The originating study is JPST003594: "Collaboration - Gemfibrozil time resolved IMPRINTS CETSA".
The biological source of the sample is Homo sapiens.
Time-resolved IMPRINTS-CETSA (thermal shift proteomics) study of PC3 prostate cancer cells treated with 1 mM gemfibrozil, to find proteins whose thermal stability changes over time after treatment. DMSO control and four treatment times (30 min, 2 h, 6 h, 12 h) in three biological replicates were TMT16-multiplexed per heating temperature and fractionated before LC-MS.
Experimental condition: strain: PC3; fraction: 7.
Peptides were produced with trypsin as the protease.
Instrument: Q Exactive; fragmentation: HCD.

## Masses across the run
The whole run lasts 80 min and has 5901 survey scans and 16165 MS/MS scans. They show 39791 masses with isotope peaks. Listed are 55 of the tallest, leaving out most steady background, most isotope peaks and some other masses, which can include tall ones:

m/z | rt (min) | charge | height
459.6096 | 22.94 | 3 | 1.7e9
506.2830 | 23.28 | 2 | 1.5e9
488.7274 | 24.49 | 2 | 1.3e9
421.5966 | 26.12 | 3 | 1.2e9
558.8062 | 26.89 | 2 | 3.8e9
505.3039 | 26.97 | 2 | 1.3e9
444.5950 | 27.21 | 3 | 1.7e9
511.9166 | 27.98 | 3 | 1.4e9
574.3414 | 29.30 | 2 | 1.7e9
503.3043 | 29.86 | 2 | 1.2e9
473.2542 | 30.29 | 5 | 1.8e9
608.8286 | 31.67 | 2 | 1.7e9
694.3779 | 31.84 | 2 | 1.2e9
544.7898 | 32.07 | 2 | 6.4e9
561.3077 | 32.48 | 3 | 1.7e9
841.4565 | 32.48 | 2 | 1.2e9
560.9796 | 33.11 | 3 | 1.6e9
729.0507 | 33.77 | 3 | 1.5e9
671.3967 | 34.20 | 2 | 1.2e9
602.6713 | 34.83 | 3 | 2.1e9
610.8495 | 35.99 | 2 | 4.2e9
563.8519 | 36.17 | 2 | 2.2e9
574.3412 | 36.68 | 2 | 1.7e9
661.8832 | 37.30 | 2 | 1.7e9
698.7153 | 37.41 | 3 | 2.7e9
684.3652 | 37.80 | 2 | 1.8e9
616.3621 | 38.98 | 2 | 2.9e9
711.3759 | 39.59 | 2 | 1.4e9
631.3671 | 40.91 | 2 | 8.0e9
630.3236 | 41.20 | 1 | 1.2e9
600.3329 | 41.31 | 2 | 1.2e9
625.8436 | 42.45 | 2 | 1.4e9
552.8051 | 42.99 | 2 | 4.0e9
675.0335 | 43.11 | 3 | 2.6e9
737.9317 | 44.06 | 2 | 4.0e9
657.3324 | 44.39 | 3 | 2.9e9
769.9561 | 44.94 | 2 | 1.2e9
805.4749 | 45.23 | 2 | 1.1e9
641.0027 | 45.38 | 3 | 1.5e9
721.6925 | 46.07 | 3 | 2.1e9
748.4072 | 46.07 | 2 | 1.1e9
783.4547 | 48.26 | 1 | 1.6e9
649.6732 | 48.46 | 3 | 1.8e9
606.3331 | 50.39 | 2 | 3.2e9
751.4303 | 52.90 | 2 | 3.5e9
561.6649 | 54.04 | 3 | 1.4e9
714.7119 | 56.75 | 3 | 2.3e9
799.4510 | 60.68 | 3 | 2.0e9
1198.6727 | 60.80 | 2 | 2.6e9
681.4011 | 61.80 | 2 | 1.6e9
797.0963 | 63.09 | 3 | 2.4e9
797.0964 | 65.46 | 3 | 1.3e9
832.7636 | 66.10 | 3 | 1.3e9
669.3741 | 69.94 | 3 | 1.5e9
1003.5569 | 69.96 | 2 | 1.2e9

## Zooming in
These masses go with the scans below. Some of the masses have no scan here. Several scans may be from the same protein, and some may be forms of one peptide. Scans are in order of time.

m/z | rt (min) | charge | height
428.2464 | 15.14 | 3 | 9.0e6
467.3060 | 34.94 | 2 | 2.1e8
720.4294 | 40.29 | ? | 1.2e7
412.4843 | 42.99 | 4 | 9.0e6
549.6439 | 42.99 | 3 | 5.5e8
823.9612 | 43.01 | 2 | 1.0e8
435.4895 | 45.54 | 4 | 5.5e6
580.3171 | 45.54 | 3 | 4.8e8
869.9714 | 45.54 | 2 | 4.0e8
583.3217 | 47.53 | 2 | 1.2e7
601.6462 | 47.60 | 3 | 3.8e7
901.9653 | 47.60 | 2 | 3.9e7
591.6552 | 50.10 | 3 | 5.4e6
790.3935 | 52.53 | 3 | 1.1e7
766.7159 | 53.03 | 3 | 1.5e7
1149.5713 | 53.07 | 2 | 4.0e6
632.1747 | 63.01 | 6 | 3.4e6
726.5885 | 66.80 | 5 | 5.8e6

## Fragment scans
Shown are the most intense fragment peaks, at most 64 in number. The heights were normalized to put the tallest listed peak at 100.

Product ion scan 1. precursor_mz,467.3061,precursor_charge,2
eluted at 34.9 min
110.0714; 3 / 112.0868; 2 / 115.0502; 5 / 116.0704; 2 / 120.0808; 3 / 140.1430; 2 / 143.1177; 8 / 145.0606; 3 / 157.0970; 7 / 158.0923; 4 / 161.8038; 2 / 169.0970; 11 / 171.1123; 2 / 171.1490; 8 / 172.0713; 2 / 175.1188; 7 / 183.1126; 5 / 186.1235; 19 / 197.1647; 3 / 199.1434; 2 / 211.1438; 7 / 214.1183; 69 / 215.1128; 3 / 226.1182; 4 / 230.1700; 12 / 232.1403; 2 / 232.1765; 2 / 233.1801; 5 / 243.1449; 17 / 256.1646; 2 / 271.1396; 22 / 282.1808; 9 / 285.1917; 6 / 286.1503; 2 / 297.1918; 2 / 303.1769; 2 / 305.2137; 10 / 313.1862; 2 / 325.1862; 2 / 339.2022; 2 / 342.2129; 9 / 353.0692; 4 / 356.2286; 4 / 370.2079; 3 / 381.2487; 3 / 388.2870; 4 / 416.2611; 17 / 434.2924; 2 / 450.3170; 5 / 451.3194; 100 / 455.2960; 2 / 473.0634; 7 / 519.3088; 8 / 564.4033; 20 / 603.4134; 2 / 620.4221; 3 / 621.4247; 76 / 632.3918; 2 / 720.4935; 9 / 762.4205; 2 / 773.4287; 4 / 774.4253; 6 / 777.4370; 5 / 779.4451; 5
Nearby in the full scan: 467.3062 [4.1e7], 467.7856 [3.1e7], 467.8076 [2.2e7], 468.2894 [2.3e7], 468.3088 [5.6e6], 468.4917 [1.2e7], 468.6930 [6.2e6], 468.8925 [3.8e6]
Leading candidate: GGVVGIK(tmtpro)
Confidence: highly likely
Peak assignments: 451.3194 (y1); 564.4033 (y2); 621.4247 (y3); 720.4935 (y4); 115.0502 (b2); 214.1183 (b3); 313.1862 (b4); 370.2079 (b5); 434.2924 (y1-NH3); 603.4134 (y3-H2O); 186.1235 (a3); 285.1917 (a4); 342.2129 (a5); 143.1177 (GI-CO internal); 157.0970 (GV internal); 171.1123 (GI internal); 171.1490 (VV-CO internal); 199.1434 (VV internal); 256.1646 (GVV internal); 305.2137 (intact tag)

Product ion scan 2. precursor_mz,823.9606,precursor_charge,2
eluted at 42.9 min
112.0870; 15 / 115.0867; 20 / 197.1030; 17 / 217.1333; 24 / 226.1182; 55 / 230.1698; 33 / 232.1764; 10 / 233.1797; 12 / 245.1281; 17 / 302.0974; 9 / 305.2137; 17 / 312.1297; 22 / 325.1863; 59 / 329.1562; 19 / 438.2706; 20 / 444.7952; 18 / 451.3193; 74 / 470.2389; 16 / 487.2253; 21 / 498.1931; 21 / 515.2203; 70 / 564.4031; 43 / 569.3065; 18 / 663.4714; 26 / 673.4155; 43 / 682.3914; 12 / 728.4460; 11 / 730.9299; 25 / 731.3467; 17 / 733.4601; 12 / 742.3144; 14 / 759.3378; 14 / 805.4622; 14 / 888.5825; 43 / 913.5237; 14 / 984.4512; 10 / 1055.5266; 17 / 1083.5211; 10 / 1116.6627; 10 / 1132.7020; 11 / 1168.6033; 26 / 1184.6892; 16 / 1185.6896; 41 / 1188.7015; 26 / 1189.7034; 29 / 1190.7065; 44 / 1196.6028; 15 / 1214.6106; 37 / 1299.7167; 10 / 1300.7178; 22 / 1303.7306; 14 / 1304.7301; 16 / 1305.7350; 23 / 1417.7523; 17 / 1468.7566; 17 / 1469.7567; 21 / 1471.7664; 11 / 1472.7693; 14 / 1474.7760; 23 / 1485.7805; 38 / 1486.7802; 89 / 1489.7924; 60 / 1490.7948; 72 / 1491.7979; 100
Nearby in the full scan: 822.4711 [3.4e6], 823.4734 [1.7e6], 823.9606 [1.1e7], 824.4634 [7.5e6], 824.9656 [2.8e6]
Leading candidate: ADDGRPFPQVIK(tmtpro)
Confidence: almost certain
Peak assignments: 451.3193 (y1); 564.4031 (y2); 663.4714 (y3); 888.5825 (y5); 1132.7020 (y7); 673.4155 (y9²⁺); 730.9299 (y10²⁺); 302.0974 (b3); 515.2203 (b5); 759.3378 (b7); 984.4512 (b9); 1083.5211 (b10); 1196.6028 (b11); 498.1931 (b5-NH3); 742.3144 (b7-NH3); 487.2253 (a5); 731.3467 (a7); 1055.5266 (a10); 1168.6033 (a11); 325.1863 (PQV internal); 329.1562 (DGR internal); 438.2706 (PQVI internal); 470.2389 (PFPQ internal); 569.3065 (PFPQV internal); 682.3914 (PFPQVI internal); 112.0870 (R-NH3 immonium); 305.2137 (intact tag)

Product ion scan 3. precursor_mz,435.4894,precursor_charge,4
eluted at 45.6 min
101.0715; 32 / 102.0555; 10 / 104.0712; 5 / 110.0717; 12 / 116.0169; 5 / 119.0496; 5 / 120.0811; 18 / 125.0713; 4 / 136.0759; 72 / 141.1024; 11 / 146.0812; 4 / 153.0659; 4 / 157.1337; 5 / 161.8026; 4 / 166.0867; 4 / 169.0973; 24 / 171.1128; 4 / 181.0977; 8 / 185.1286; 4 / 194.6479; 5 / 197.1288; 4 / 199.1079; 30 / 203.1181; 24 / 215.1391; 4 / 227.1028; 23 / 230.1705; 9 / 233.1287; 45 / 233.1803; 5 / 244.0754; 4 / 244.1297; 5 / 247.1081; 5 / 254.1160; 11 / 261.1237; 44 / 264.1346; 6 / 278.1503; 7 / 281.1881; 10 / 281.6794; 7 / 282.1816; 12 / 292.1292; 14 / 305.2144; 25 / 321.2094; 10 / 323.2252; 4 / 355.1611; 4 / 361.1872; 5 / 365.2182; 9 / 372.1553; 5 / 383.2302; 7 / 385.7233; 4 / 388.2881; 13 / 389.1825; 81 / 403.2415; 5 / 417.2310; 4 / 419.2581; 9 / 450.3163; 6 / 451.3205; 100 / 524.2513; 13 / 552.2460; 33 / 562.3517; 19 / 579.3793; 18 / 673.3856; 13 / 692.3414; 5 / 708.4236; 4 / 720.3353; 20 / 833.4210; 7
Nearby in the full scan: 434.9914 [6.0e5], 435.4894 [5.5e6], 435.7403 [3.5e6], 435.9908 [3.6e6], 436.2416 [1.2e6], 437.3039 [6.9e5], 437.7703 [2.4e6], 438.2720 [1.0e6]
Leading candidate: PYQYPALTPEQK(tmtpro)
Confidence: almost certain
Peak assignments: 451.3205 (y1); 579.3793 (y2); 708.4236 (y3); 403.2415 (y4²⁺); 261.1237 (b2); 389.1825 (b3); 552.2460 (b4); 720.3353 (b6); 833.4210 (b7); 562.3517 (y2-NH3); 281.6794 (y2-NH3²⁺); 372.1553 (b3-NH3); 233.1287 (a2); 361.1872 (a3); 524.2513 (a4); 692.3414 (a6); 141.1024 (PA-CO internal); 157.1337 (AL-CO internal); 169.0973 (PA internal); 171.1128 (TP-CO internal); 181.0977 (TP-H2O internal); 185.1286 (AL internal); 197.1288 (LT-H2O internal); 199.1079 (TP internal); 215.1391 (LT internal); 227.1028 (PE internal); 264.1346 (YQ-CO internal); 282.1816 (PAL internal); 292.1292 (YQ internal); 355.1611 (PEQ internal); 383.2302 (PALT internal); 101.0715 (Q immonium); 102.0555 (E immonium); 136.0759 (Y immonium); 305.2144 (intact tag)

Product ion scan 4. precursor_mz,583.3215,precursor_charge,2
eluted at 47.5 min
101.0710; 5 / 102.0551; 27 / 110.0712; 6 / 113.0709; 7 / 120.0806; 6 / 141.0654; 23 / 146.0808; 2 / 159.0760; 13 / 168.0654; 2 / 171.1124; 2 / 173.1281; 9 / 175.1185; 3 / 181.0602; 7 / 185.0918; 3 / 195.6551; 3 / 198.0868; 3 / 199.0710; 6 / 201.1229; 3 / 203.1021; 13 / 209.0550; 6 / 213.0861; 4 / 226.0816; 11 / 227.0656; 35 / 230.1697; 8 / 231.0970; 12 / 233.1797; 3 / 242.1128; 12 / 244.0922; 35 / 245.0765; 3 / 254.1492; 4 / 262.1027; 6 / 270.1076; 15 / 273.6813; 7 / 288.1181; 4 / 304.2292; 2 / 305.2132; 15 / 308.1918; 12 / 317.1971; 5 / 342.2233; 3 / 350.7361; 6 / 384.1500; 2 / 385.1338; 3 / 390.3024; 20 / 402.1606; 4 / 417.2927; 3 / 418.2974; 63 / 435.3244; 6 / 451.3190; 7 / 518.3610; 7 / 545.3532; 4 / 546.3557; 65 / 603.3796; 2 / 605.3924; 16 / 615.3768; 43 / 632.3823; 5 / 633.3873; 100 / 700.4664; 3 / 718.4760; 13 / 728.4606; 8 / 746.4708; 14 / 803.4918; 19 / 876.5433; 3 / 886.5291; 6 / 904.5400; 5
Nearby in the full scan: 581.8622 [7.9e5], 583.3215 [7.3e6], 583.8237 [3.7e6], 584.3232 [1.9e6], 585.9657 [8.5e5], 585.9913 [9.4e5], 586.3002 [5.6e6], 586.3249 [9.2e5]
Leading candidate: (tmtpro)-LQSIGTEN
Confidence: almost certain
Peak assignments: 262.1027 (y2); 418.2974 (b1); 546.3557 (b2); 633.3873 (b3); 746.4708 (b4); 803.4918 (b5); 904.5400 (b6); 244.0922 (y2-H2O); 245.0765 (y2-NH3); 402.1606 (y4-H2O); 615.3768 (b3-H2O); 728.4606 (b4-H2O); 886.5291 (b6-H2O); 390.3024 (a1); 518.3610 (a2); 605.3924 (a3); 718.4760 (a4); 876.5433 (a6); 141.0654 (GT-H2O internal); 159.0760 (GT internal); 171.1124 (IG internal); 173.1281 (SI-CO internal); 201.1229 (SI internal); 203.1021 (TE-CO internal); 213.0861 (TE-H2O internal); 231.0970 (TE internal); 270.1076 (GTE-H2O internal); 288.1181 (GTE internal); 101.0710 (Q immonium); 102.0551 (E immonium); 305.2132 (intact tag)

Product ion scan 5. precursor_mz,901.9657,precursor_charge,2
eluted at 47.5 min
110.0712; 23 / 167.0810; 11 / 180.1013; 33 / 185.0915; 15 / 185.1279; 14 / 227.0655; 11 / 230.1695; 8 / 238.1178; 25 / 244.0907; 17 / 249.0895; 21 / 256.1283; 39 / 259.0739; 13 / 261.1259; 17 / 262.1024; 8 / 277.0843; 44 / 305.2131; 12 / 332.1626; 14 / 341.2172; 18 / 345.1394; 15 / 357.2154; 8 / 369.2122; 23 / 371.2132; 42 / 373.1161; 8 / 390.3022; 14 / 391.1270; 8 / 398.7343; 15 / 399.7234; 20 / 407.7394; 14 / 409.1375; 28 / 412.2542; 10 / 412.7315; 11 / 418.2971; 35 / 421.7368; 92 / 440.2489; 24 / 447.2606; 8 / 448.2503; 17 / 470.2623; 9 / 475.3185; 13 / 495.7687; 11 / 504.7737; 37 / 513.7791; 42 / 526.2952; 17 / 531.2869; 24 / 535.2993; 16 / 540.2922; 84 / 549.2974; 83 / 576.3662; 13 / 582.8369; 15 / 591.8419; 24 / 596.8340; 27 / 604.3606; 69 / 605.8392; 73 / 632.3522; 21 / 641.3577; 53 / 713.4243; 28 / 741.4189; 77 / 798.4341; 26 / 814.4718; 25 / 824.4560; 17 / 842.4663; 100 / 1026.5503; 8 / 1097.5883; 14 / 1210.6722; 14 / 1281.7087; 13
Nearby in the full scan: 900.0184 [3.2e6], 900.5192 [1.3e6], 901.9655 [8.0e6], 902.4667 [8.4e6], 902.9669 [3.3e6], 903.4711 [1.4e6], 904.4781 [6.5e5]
Leading candidate: (tmtpro)-IGEHTPSALAIM(ox)EN
Confidence: almost certain
Peak assignments: 262.1024 (y2); 409.1375 (y3); 418.2971 (b1); 475.3185 (b2); 604.3606 (b3); 741.4189 (b4); 842.4663 (b5); 1026.5503 (b7); 513.7791 (b7²⁺); 1097.5883 (b8); 549.2974 (b8²⁺); 1210.6722 (b9); 605.8392 (b9²⁺); 1281.7087 (b10); 641.3577 (b10²⁺); 244.0907 (y2-H2O); 345.1394 (y3-CH4SO); 391.1270 (y3-H2O); 824.4560 (b5-H2O); 504.7737 (b7-H2O²⁺); 540.2922 (b8-H2O²⁺); 596.8340 (b9-H2O²⁺); 632.3522 (b10-H2O²⁺); 390.3022 (a1); 576.3662 (a3); 713.4243 (a4); 814.4718 (a5); 167.0810 (PS-H2O internal); 185.0915 (PS internal); 185.1279 (AL internal); 238.1178 (PSA-H2O internal); 249.0895 (M(ox)E-CO internal); 256.1283 (PSA internal); 259.0739 (M(ox)E-H2O internal); 261.1259 (IM(ox) internal); 277.0843 (M(ox)E internal); 332.1626 (AIM(ox) internal); 369.2122 (PSAL internal); 440.2489 (PSALA internal); 110.0712 (H immonium); 305.2131 (intact tag)

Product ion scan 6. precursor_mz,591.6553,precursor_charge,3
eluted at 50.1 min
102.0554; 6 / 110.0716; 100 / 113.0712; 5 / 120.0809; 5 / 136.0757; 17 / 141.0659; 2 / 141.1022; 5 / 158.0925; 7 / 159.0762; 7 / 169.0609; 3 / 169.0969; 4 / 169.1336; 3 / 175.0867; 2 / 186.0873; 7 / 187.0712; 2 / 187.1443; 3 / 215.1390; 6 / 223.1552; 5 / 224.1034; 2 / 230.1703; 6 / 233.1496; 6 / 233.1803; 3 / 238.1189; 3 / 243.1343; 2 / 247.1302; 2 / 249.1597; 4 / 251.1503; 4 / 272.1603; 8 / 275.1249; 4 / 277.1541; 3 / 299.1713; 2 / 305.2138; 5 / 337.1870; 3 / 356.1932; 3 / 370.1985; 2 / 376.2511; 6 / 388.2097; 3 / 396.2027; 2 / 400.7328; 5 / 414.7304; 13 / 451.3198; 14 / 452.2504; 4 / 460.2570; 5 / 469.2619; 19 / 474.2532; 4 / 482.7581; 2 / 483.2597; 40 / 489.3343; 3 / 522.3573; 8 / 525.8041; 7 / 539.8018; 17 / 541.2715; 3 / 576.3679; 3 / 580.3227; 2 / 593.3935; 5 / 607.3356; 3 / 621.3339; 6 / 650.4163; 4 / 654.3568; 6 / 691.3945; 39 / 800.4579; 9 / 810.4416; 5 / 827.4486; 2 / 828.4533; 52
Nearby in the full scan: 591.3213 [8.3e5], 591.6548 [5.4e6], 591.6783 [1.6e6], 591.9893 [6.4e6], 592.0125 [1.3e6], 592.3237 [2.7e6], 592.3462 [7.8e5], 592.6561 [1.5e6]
Leading candidate: (tmtpro)-ALSDHHIYLEGTL
Confidence: almost certain
Peak assignments: 233.1496 (y2); 376.2511 (b1); 489.3343 (b2); 576.3679 (b3); 691.3945 (b4); 828.4533 (b5); 414.7304 (b5²⁺); 483.2597 (b6²⁺); 539.8018 (b7²⁺); 621.3339 (b8²⁺); 215.1390 (y2-H2O); 272.1603 (y3-H2O); 810.4416 (b5-H2O); 474.2532 (b6-H2O²⁺); 800.4579 (a5); 141.0659 (GT-H2O internal); 159.0762 (GT internal); 169.0609 (EG-H2O internal); 187.0712 (EG internal); 223.1552 (HI-CO internal); 243.1343 (LE internal); 247.1302 (HH-CO internal); 249.1597 (IY-CO internal); 251.1503 (HI internal); 275.1249 (HH internal); 277.1541 (IY internal); 388.2097 (HHI internal); 102.0554 (E immonium); 110.0716 (H immonium); 136.0757 (Y immonium); 305.2138 (intact tag)

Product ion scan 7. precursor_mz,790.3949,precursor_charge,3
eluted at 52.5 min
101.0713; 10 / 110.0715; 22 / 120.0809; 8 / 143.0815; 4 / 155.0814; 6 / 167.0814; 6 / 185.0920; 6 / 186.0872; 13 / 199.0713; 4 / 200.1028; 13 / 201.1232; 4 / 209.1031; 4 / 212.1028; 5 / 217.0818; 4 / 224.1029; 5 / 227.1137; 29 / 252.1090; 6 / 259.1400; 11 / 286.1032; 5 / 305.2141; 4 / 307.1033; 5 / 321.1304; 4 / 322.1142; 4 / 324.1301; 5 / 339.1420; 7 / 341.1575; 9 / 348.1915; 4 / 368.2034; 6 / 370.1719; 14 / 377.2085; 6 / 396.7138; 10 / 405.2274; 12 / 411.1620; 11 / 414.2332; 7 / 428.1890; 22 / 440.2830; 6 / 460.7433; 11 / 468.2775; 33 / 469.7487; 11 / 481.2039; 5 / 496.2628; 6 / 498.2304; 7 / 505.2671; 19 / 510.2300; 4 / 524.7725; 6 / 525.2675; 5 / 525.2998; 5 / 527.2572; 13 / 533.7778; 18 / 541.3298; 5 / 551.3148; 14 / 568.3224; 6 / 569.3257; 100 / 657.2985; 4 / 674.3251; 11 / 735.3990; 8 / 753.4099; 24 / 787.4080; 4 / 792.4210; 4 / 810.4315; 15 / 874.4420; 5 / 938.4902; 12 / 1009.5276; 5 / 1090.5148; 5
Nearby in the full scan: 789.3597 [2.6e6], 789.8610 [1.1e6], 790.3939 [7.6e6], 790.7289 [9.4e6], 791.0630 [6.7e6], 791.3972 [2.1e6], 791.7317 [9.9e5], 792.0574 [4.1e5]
Leading candidate: (tmtpro)-YTPSGQAGAAASESLFVSNHA
Confidence: almost certain
Peak assignments: 227.1137 (y2); 341.1575 (y3); 428.1890 (y4); 527.2572 (y5); 674.3251 (y6); 787.4080 (y7); 874.4420 (y8); 1090.5148 (y10); 468.2775 (b1); 569.3257 (b2); 753.4099 (b4); 810.4315 (b5); 938.4902 (b6); 1009.5276 (b7); 209.1031 (y2-H2O); 324.1301 (y3-NH3); 411.1620 (y4-NH3); 510.2300 (y5-NH3); 657.2985 (y6-NH3); 551.3148 (b2-H2O); 735.3990 (b4-H2O); 792.4210 (b5-H2O); 440.2830 (a1); 541.3298 (a2); 143.0815 (AA internal); 167.0814 (PS-H2O internal); 185.0920 (PS internal); 186.0872 (GQ internal); 199.0713 (SE-H2O internal); 200.1028 (QA internal); 201.1232 (SL internal); 217.0818 (SE internal); 252.1090 (NH internal); 321.1304 (SNH-H2O internal); 339.1420 (SNH internal); 348.1915 (SLF internal); 370.1719 (PSGQ internal); 498.2304 (PSGQAG internal); 101.0713 (Q immonium); 110.0715 (H immonium); 120.0809 (F immonium); 305.2141 (intact tag)

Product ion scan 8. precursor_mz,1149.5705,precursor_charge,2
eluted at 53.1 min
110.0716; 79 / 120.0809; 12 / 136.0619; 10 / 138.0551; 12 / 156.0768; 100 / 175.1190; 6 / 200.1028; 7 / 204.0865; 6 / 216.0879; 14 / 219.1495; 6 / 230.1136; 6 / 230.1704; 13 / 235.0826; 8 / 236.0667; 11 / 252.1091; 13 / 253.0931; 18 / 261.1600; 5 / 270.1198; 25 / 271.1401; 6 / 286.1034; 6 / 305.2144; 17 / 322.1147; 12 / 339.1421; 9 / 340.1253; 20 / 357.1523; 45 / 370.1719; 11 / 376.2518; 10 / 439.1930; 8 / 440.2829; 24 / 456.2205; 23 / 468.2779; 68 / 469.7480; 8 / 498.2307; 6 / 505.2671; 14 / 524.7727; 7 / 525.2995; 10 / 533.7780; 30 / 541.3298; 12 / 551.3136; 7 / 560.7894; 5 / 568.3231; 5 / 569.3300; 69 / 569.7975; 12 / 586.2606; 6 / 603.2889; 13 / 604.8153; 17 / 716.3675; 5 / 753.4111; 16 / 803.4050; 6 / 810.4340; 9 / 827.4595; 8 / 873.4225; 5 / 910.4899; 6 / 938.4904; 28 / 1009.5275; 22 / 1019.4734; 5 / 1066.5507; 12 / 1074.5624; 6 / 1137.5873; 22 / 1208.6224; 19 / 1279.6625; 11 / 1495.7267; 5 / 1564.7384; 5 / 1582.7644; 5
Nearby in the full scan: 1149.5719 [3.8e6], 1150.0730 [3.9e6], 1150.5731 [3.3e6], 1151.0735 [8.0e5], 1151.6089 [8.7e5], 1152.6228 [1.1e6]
Relative to scan 7, this peptide measures about 71.04 Da lighter. The peaks in common include that scan's b1, b2, b4, b5, b6 and b7. Moved by the same mass: that scan's y2 to 156.0768 (y1 here), y3 to 270.1198 (y2 here), y4 to 357.1523 (y3 here), y5 to 456.2205 (y4 here), y6 to 603.2889 (y5 here).
Leading candidate: (tmtpro)-YTPSGQAGAAASESLFVSNH
Confidence: almost certain
Peak assignments: 156.0768 (y1); 270.1198 (y2); 357.1523 (y3); 456.2205 (y4); 603.2889 (y5); 716.3675 (y6); 803.4050 (y7); 1019.4734 (y9); 468.2779 (b1); 569.3300 (b2); 753.4111 (b4); 810.4340 (b5); 938.4904 (b6); 1009.5275 (b7); 1066.5507 (b8); 1137.5873 (b9); 1208.6224 (b10); 1279.6625 (b11); 1495.7267 (b13); 1582.7644 (b14); 252.1091 (y2-H2O); 253.0931 (y2-NH3); 339.1421 (y3-H2O); 340.1253 (y3-NH3); 439.1930 (y4-NH3); 586.2606 (y5-NH3); 551.3136 (b2-H2O); 440.2829 (a1); 541.3298 (a2); 910.4899 (a6); 200.1028 (QA internal); 230.1136 (AAS internal); 261.1600 (LF internal); 271.1401 (AGAA internal); 370.1719 (PSGQ internal); 498.2307 (PSGQAG internal); 110.0716 (H immonium); 120.0809 (F immonium); 305.2144 (intact tag)

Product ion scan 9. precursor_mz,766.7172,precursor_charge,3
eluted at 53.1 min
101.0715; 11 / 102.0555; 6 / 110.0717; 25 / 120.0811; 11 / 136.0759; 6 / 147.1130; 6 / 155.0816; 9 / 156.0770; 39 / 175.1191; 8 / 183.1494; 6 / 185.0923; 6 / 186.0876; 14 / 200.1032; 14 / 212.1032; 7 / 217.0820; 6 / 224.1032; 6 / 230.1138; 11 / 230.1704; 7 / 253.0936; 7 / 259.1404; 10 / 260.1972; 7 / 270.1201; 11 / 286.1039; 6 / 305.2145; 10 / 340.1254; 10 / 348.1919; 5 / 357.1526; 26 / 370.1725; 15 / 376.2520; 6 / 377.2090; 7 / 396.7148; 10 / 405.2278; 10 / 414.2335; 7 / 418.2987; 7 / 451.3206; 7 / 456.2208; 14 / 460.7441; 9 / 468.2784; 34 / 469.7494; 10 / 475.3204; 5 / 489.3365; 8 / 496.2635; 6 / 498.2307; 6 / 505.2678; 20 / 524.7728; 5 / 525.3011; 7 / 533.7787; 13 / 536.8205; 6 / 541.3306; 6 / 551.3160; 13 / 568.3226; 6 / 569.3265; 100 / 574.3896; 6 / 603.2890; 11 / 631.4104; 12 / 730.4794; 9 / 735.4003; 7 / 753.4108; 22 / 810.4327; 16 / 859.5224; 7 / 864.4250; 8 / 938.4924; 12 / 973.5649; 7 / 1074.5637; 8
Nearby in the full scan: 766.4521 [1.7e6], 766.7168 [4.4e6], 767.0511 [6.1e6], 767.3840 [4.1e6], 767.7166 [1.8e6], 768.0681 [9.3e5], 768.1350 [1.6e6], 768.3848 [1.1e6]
The same neutral mass as scan 8, in a different charge state and at about the same time. Recurring here: that scan's b4, b5, b6, y1, y2, y3, y4 and y5.
Leading candidate: (tmtpro)-YTPSGQAGAAASESLFVSNH
Confidence: almost certain
Peak assignments: 156.0770 (y1); 270.1201 (y2); 357.1526 (y3); 456.2208 (y4); 603.2890 (y5); 468.2784 (b1); 569.3265 (b2); 753.4108 (b4); 810.4327 (b5); 938.4924 (b6); 253.0936 (y2-NH3); 340.1254 (y3-NH3); 551.3160 (b2-H2O); 735.4003 (b4-H2O); 541.3306 (a2); 185.0923 (PS internal); 186.0876 (GQ internal); 200.1032 (QA internal); 212.1032 (AAS-H2O internal); 217.0820 (SE internal); 230.1138 (AAS internal); 348.1919 (SLF internal); 370.1725 (PSGQ internal); 498.2307 (PSGQAG internal); 101.0715 (Q immonium); 102.0555 (E immonium); 110.0717 (H immonium); 120.0811 (F immonium); 136.0759 (Y immonium); 305.2145 (intact tag)

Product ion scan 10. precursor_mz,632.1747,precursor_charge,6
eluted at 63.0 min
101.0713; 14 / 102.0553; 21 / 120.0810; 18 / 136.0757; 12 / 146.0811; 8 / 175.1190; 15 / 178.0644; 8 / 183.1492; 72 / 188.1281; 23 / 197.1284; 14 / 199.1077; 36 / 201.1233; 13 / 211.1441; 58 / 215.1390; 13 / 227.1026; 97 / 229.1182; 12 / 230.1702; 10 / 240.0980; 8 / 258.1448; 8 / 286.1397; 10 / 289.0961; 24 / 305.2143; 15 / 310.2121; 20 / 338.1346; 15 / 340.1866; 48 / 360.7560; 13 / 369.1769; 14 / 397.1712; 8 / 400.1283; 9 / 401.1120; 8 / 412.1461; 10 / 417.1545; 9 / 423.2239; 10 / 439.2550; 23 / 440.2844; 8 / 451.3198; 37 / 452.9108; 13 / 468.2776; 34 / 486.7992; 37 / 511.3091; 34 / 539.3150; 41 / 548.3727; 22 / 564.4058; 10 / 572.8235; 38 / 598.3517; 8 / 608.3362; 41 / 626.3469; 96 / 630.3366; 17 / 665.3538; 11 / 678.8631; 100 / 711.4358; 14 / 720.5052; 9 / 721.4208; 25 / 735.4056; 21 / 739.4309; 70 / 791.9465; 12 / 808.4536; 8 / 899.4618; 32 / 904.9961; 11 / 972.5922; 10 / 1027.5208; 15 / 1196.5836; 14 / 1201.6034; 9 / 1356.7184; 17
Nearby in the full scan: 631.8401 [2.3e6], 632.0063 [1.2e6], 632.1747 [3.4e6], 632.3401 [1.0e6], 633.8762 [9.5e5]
Leading candidate: (tmtpro)-YASIC(cam)QQN(deam)GIVPIVEPEILPDGDHDLK(tmtpro)R as its M+2 isotope
Confidence: more likely than not
Peak assignments: 175.1190 (y1); 720.5052 (y3); 360.7560 (y3²⁺); 972.5922 (y5); 486.7992 (y5²⁺); 572.8235 (y7²⁺); 630.3366 (y8²⁺); 1356.7184 (y9); 678.8631 (y9²⁺); 452.9108 (y9³⁺); 735.4056 (y10²⁺); 791.9465 (y11²⁺); 904.9961 (y13²⁺); 468.2776 (b1); 539.3150 (b2); 626.3469 (b3); 739.4309 (b4); 899.4618 (b5); 1027.5208 (b6); 608.3362 (b3-H2O); 721.4208 (b4-H2O); 440.2844 (a1); 598.3517 (a3); 711.4358 (a4); 183.1492 (PI-CO internal); 197.1284 (VP internal); 199.1077 (EP-CO internal); 201.1233 (SI internal); 211.1441 (PI internal); 227.1026 (EP internal); 229.1182 (VE internal); 286.1397 (N(deam)GI internal); 289.0961 (C(cam)Q internal); 310.2121 (IVP internal); 340.1866 (PEI internal); 417.1545 (C(cam)QQ internal); 439.2550 (PIVE internal); 665.3538 (PIVEPE internal); 101.0713 (Q immonium); 102.0553 (E immonium); 136.0757 (Y immonium); 305.2143 (intact tag)

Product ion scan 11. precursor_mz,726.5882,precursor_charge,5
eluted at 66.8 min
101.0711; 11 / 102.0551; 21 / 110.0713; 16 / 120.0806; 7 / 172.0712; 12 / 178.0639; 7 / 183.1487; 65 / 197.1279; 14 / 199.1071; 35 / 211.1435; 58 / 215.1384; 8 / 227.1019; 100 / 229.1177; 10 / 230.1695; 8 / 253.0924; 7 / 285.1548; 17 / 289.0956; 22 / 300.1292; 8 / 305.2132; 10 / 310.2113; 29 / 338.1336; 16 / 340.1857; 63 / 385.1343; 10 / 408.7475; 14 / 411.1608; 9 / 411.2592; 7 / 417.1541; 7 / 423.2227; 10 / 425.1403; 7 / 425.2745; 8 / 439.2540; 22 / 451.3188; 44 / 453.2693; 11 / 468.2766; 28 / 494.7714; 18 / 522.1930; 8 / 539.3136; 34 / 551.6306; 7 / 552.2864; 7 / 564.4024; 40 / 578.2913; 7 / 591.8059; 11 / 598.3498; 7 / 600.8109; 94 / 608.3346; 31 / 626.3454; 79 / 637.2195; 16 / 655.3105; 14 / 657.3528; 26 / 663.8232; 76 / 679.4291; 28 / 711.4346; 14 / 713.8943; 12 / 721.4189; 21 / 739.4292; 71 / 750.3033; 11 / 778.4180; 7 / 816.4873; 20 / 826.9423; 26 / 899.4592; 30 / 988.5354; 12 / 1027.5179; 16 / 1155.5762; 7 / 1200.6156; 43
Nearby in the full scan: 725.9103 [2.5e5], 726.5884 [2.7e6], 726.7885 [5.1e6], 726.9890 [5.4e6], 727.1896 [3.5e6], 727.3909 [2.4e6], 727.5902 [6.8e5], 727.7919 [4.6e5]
Leading candidate: (tmtpro)-YASIC(cam)QQNGIVPIVEPEILPDGDHDLK(tmtpro)
Confidence: almost certain
Peak assignments: 451.3188 (y1); 564.4024 (y2); 679.4291 (y3); 816.4873 (y4); 408.7475 (y4²⁺); 988.5354 (y6); 494.7714 (y6²⁺); 552.2864 (y7²⁺); 1200.6156 (y8); 600.8109 (y8²⁺); 657.3528 (y9²⁺); 713.8943 (y10²⁺); 778.4180 (y11²⁺); 826.9423 (y12²⁺); 551.6306 (y12³⁺); 468.2766 (b1); 539.3136 (b2); 626.3454 (b3); 739.4292 (b4); 899.4592 (b5); 1027.5179 (b6); 1155.5762 (b7); 591.8059 (y8-H2O²⁺); 608.3346 (b3-H2O); 721.4189 (b4-H2O); 598.3498 (a3); 711.4346 (a4); 172.0712 (NG internal); 183.1487 (PI-CO internal); 197.1279 (VP internal); 199.1071 (EP-CO internal); 211.1435 (PI internal); 227.1019 (EP internal); 229.1177 (VE internal); 253.0924 (DH internal); 285.1548 (NGI internal); 289.0956 (C(cam)Q internal); 300.1292 (QNG internal); 310.2113 (IVP internal); 340.1857 (PEI internal); 385.1343 (PDGD internal); 417.1541 (C(cam)QQ internal); 425.1403 (DGDH internal); 439.2540 (PIVE internal); 453.2693 (PEIL internal); 522.1930 (PDGDH internal); 637.2195 (PDGDHD internal); 101.0711 (Q immonium); 102.0551 (E immonium); 110.0713 (H immonium); 305.2132 (intact tag)

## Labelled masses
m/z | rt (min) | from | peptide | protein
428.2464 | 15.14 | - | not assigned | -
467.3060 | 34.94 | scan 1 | GGVVGIK(tmtpro) | ALDOA
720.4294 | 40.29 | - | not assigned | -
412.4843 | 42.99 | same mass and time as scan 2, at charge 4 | ADDGRPFPQVIK(tmtpro) | ALDOA
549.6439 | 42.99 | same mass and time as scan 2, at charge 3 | ADDGRPFPQVIK(tmtpro) | ALDOA
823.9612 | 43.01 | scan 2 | ADDGRPFPQVIK(tmtpro) | ALDOA
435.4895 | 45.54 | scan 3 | PYQYPALTPEQK(tmtpro) | ALDOA
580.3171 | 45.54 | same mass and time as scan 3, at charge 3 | PYQYPALTPEQK(tmtpro) | ALDOA
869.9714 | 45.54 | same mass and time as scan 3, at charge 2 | PYQYPALTPEQK(tmtpro) | ALDOA
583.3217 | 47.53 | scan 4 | (tmtpro)-LQSIGTEN | ALDOA
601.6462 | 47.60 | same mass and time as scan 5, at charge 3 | (tmtpro)-IGEHTPSALAIM(ox)EN | ALDOA
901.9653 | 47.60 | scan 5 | (tmtpro)-IGEHTPSALAIM(ox)EN | ALDOA
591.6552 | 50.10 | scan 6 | (tmtpro)-ALSDHHIYLEGTL | ALDOA
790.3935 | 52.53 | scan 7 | (tmtpro)-YTPSGQAGAAASESLFVSNHA | ALDOA
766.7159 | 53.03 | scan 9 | (tmtpro)-YTPSGQAGAAASESLFVSNH | ALDOA
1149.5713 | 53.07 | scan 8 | (tmtpro)-YTPSGQAGAAASESLFVSNH | ALDOA
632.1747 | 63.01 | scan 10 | (tmtpro)-YASIC(cam)QQN(deam)GIVPIVEPEILPDGDHDLK(tmtpro)R as its M+2 isotope (uncertain) | ALDOA (or a close relative), if the peptide is right
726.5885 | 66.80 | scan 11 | (tmtpro)-YASIC(cam)QQNGIVPIVEPEILPDGDHDLK(tmtpro) | ALDOA (or a close relative)

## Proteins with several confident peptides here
- Scans 1, 2, 3, 4, 5, 6, 7, 8, 9 and 11: 9 peptides of Fructose-bisphosphate aldolase A (ALDOA, P04075). These scans cover residues 2-13, 44-51, 88-99, 102-108, 154-167, 174-200, 216-228 and 343-363 of its 364 residues. 1 of the peptides could also come from a close relative. Scan 10 may belong here too.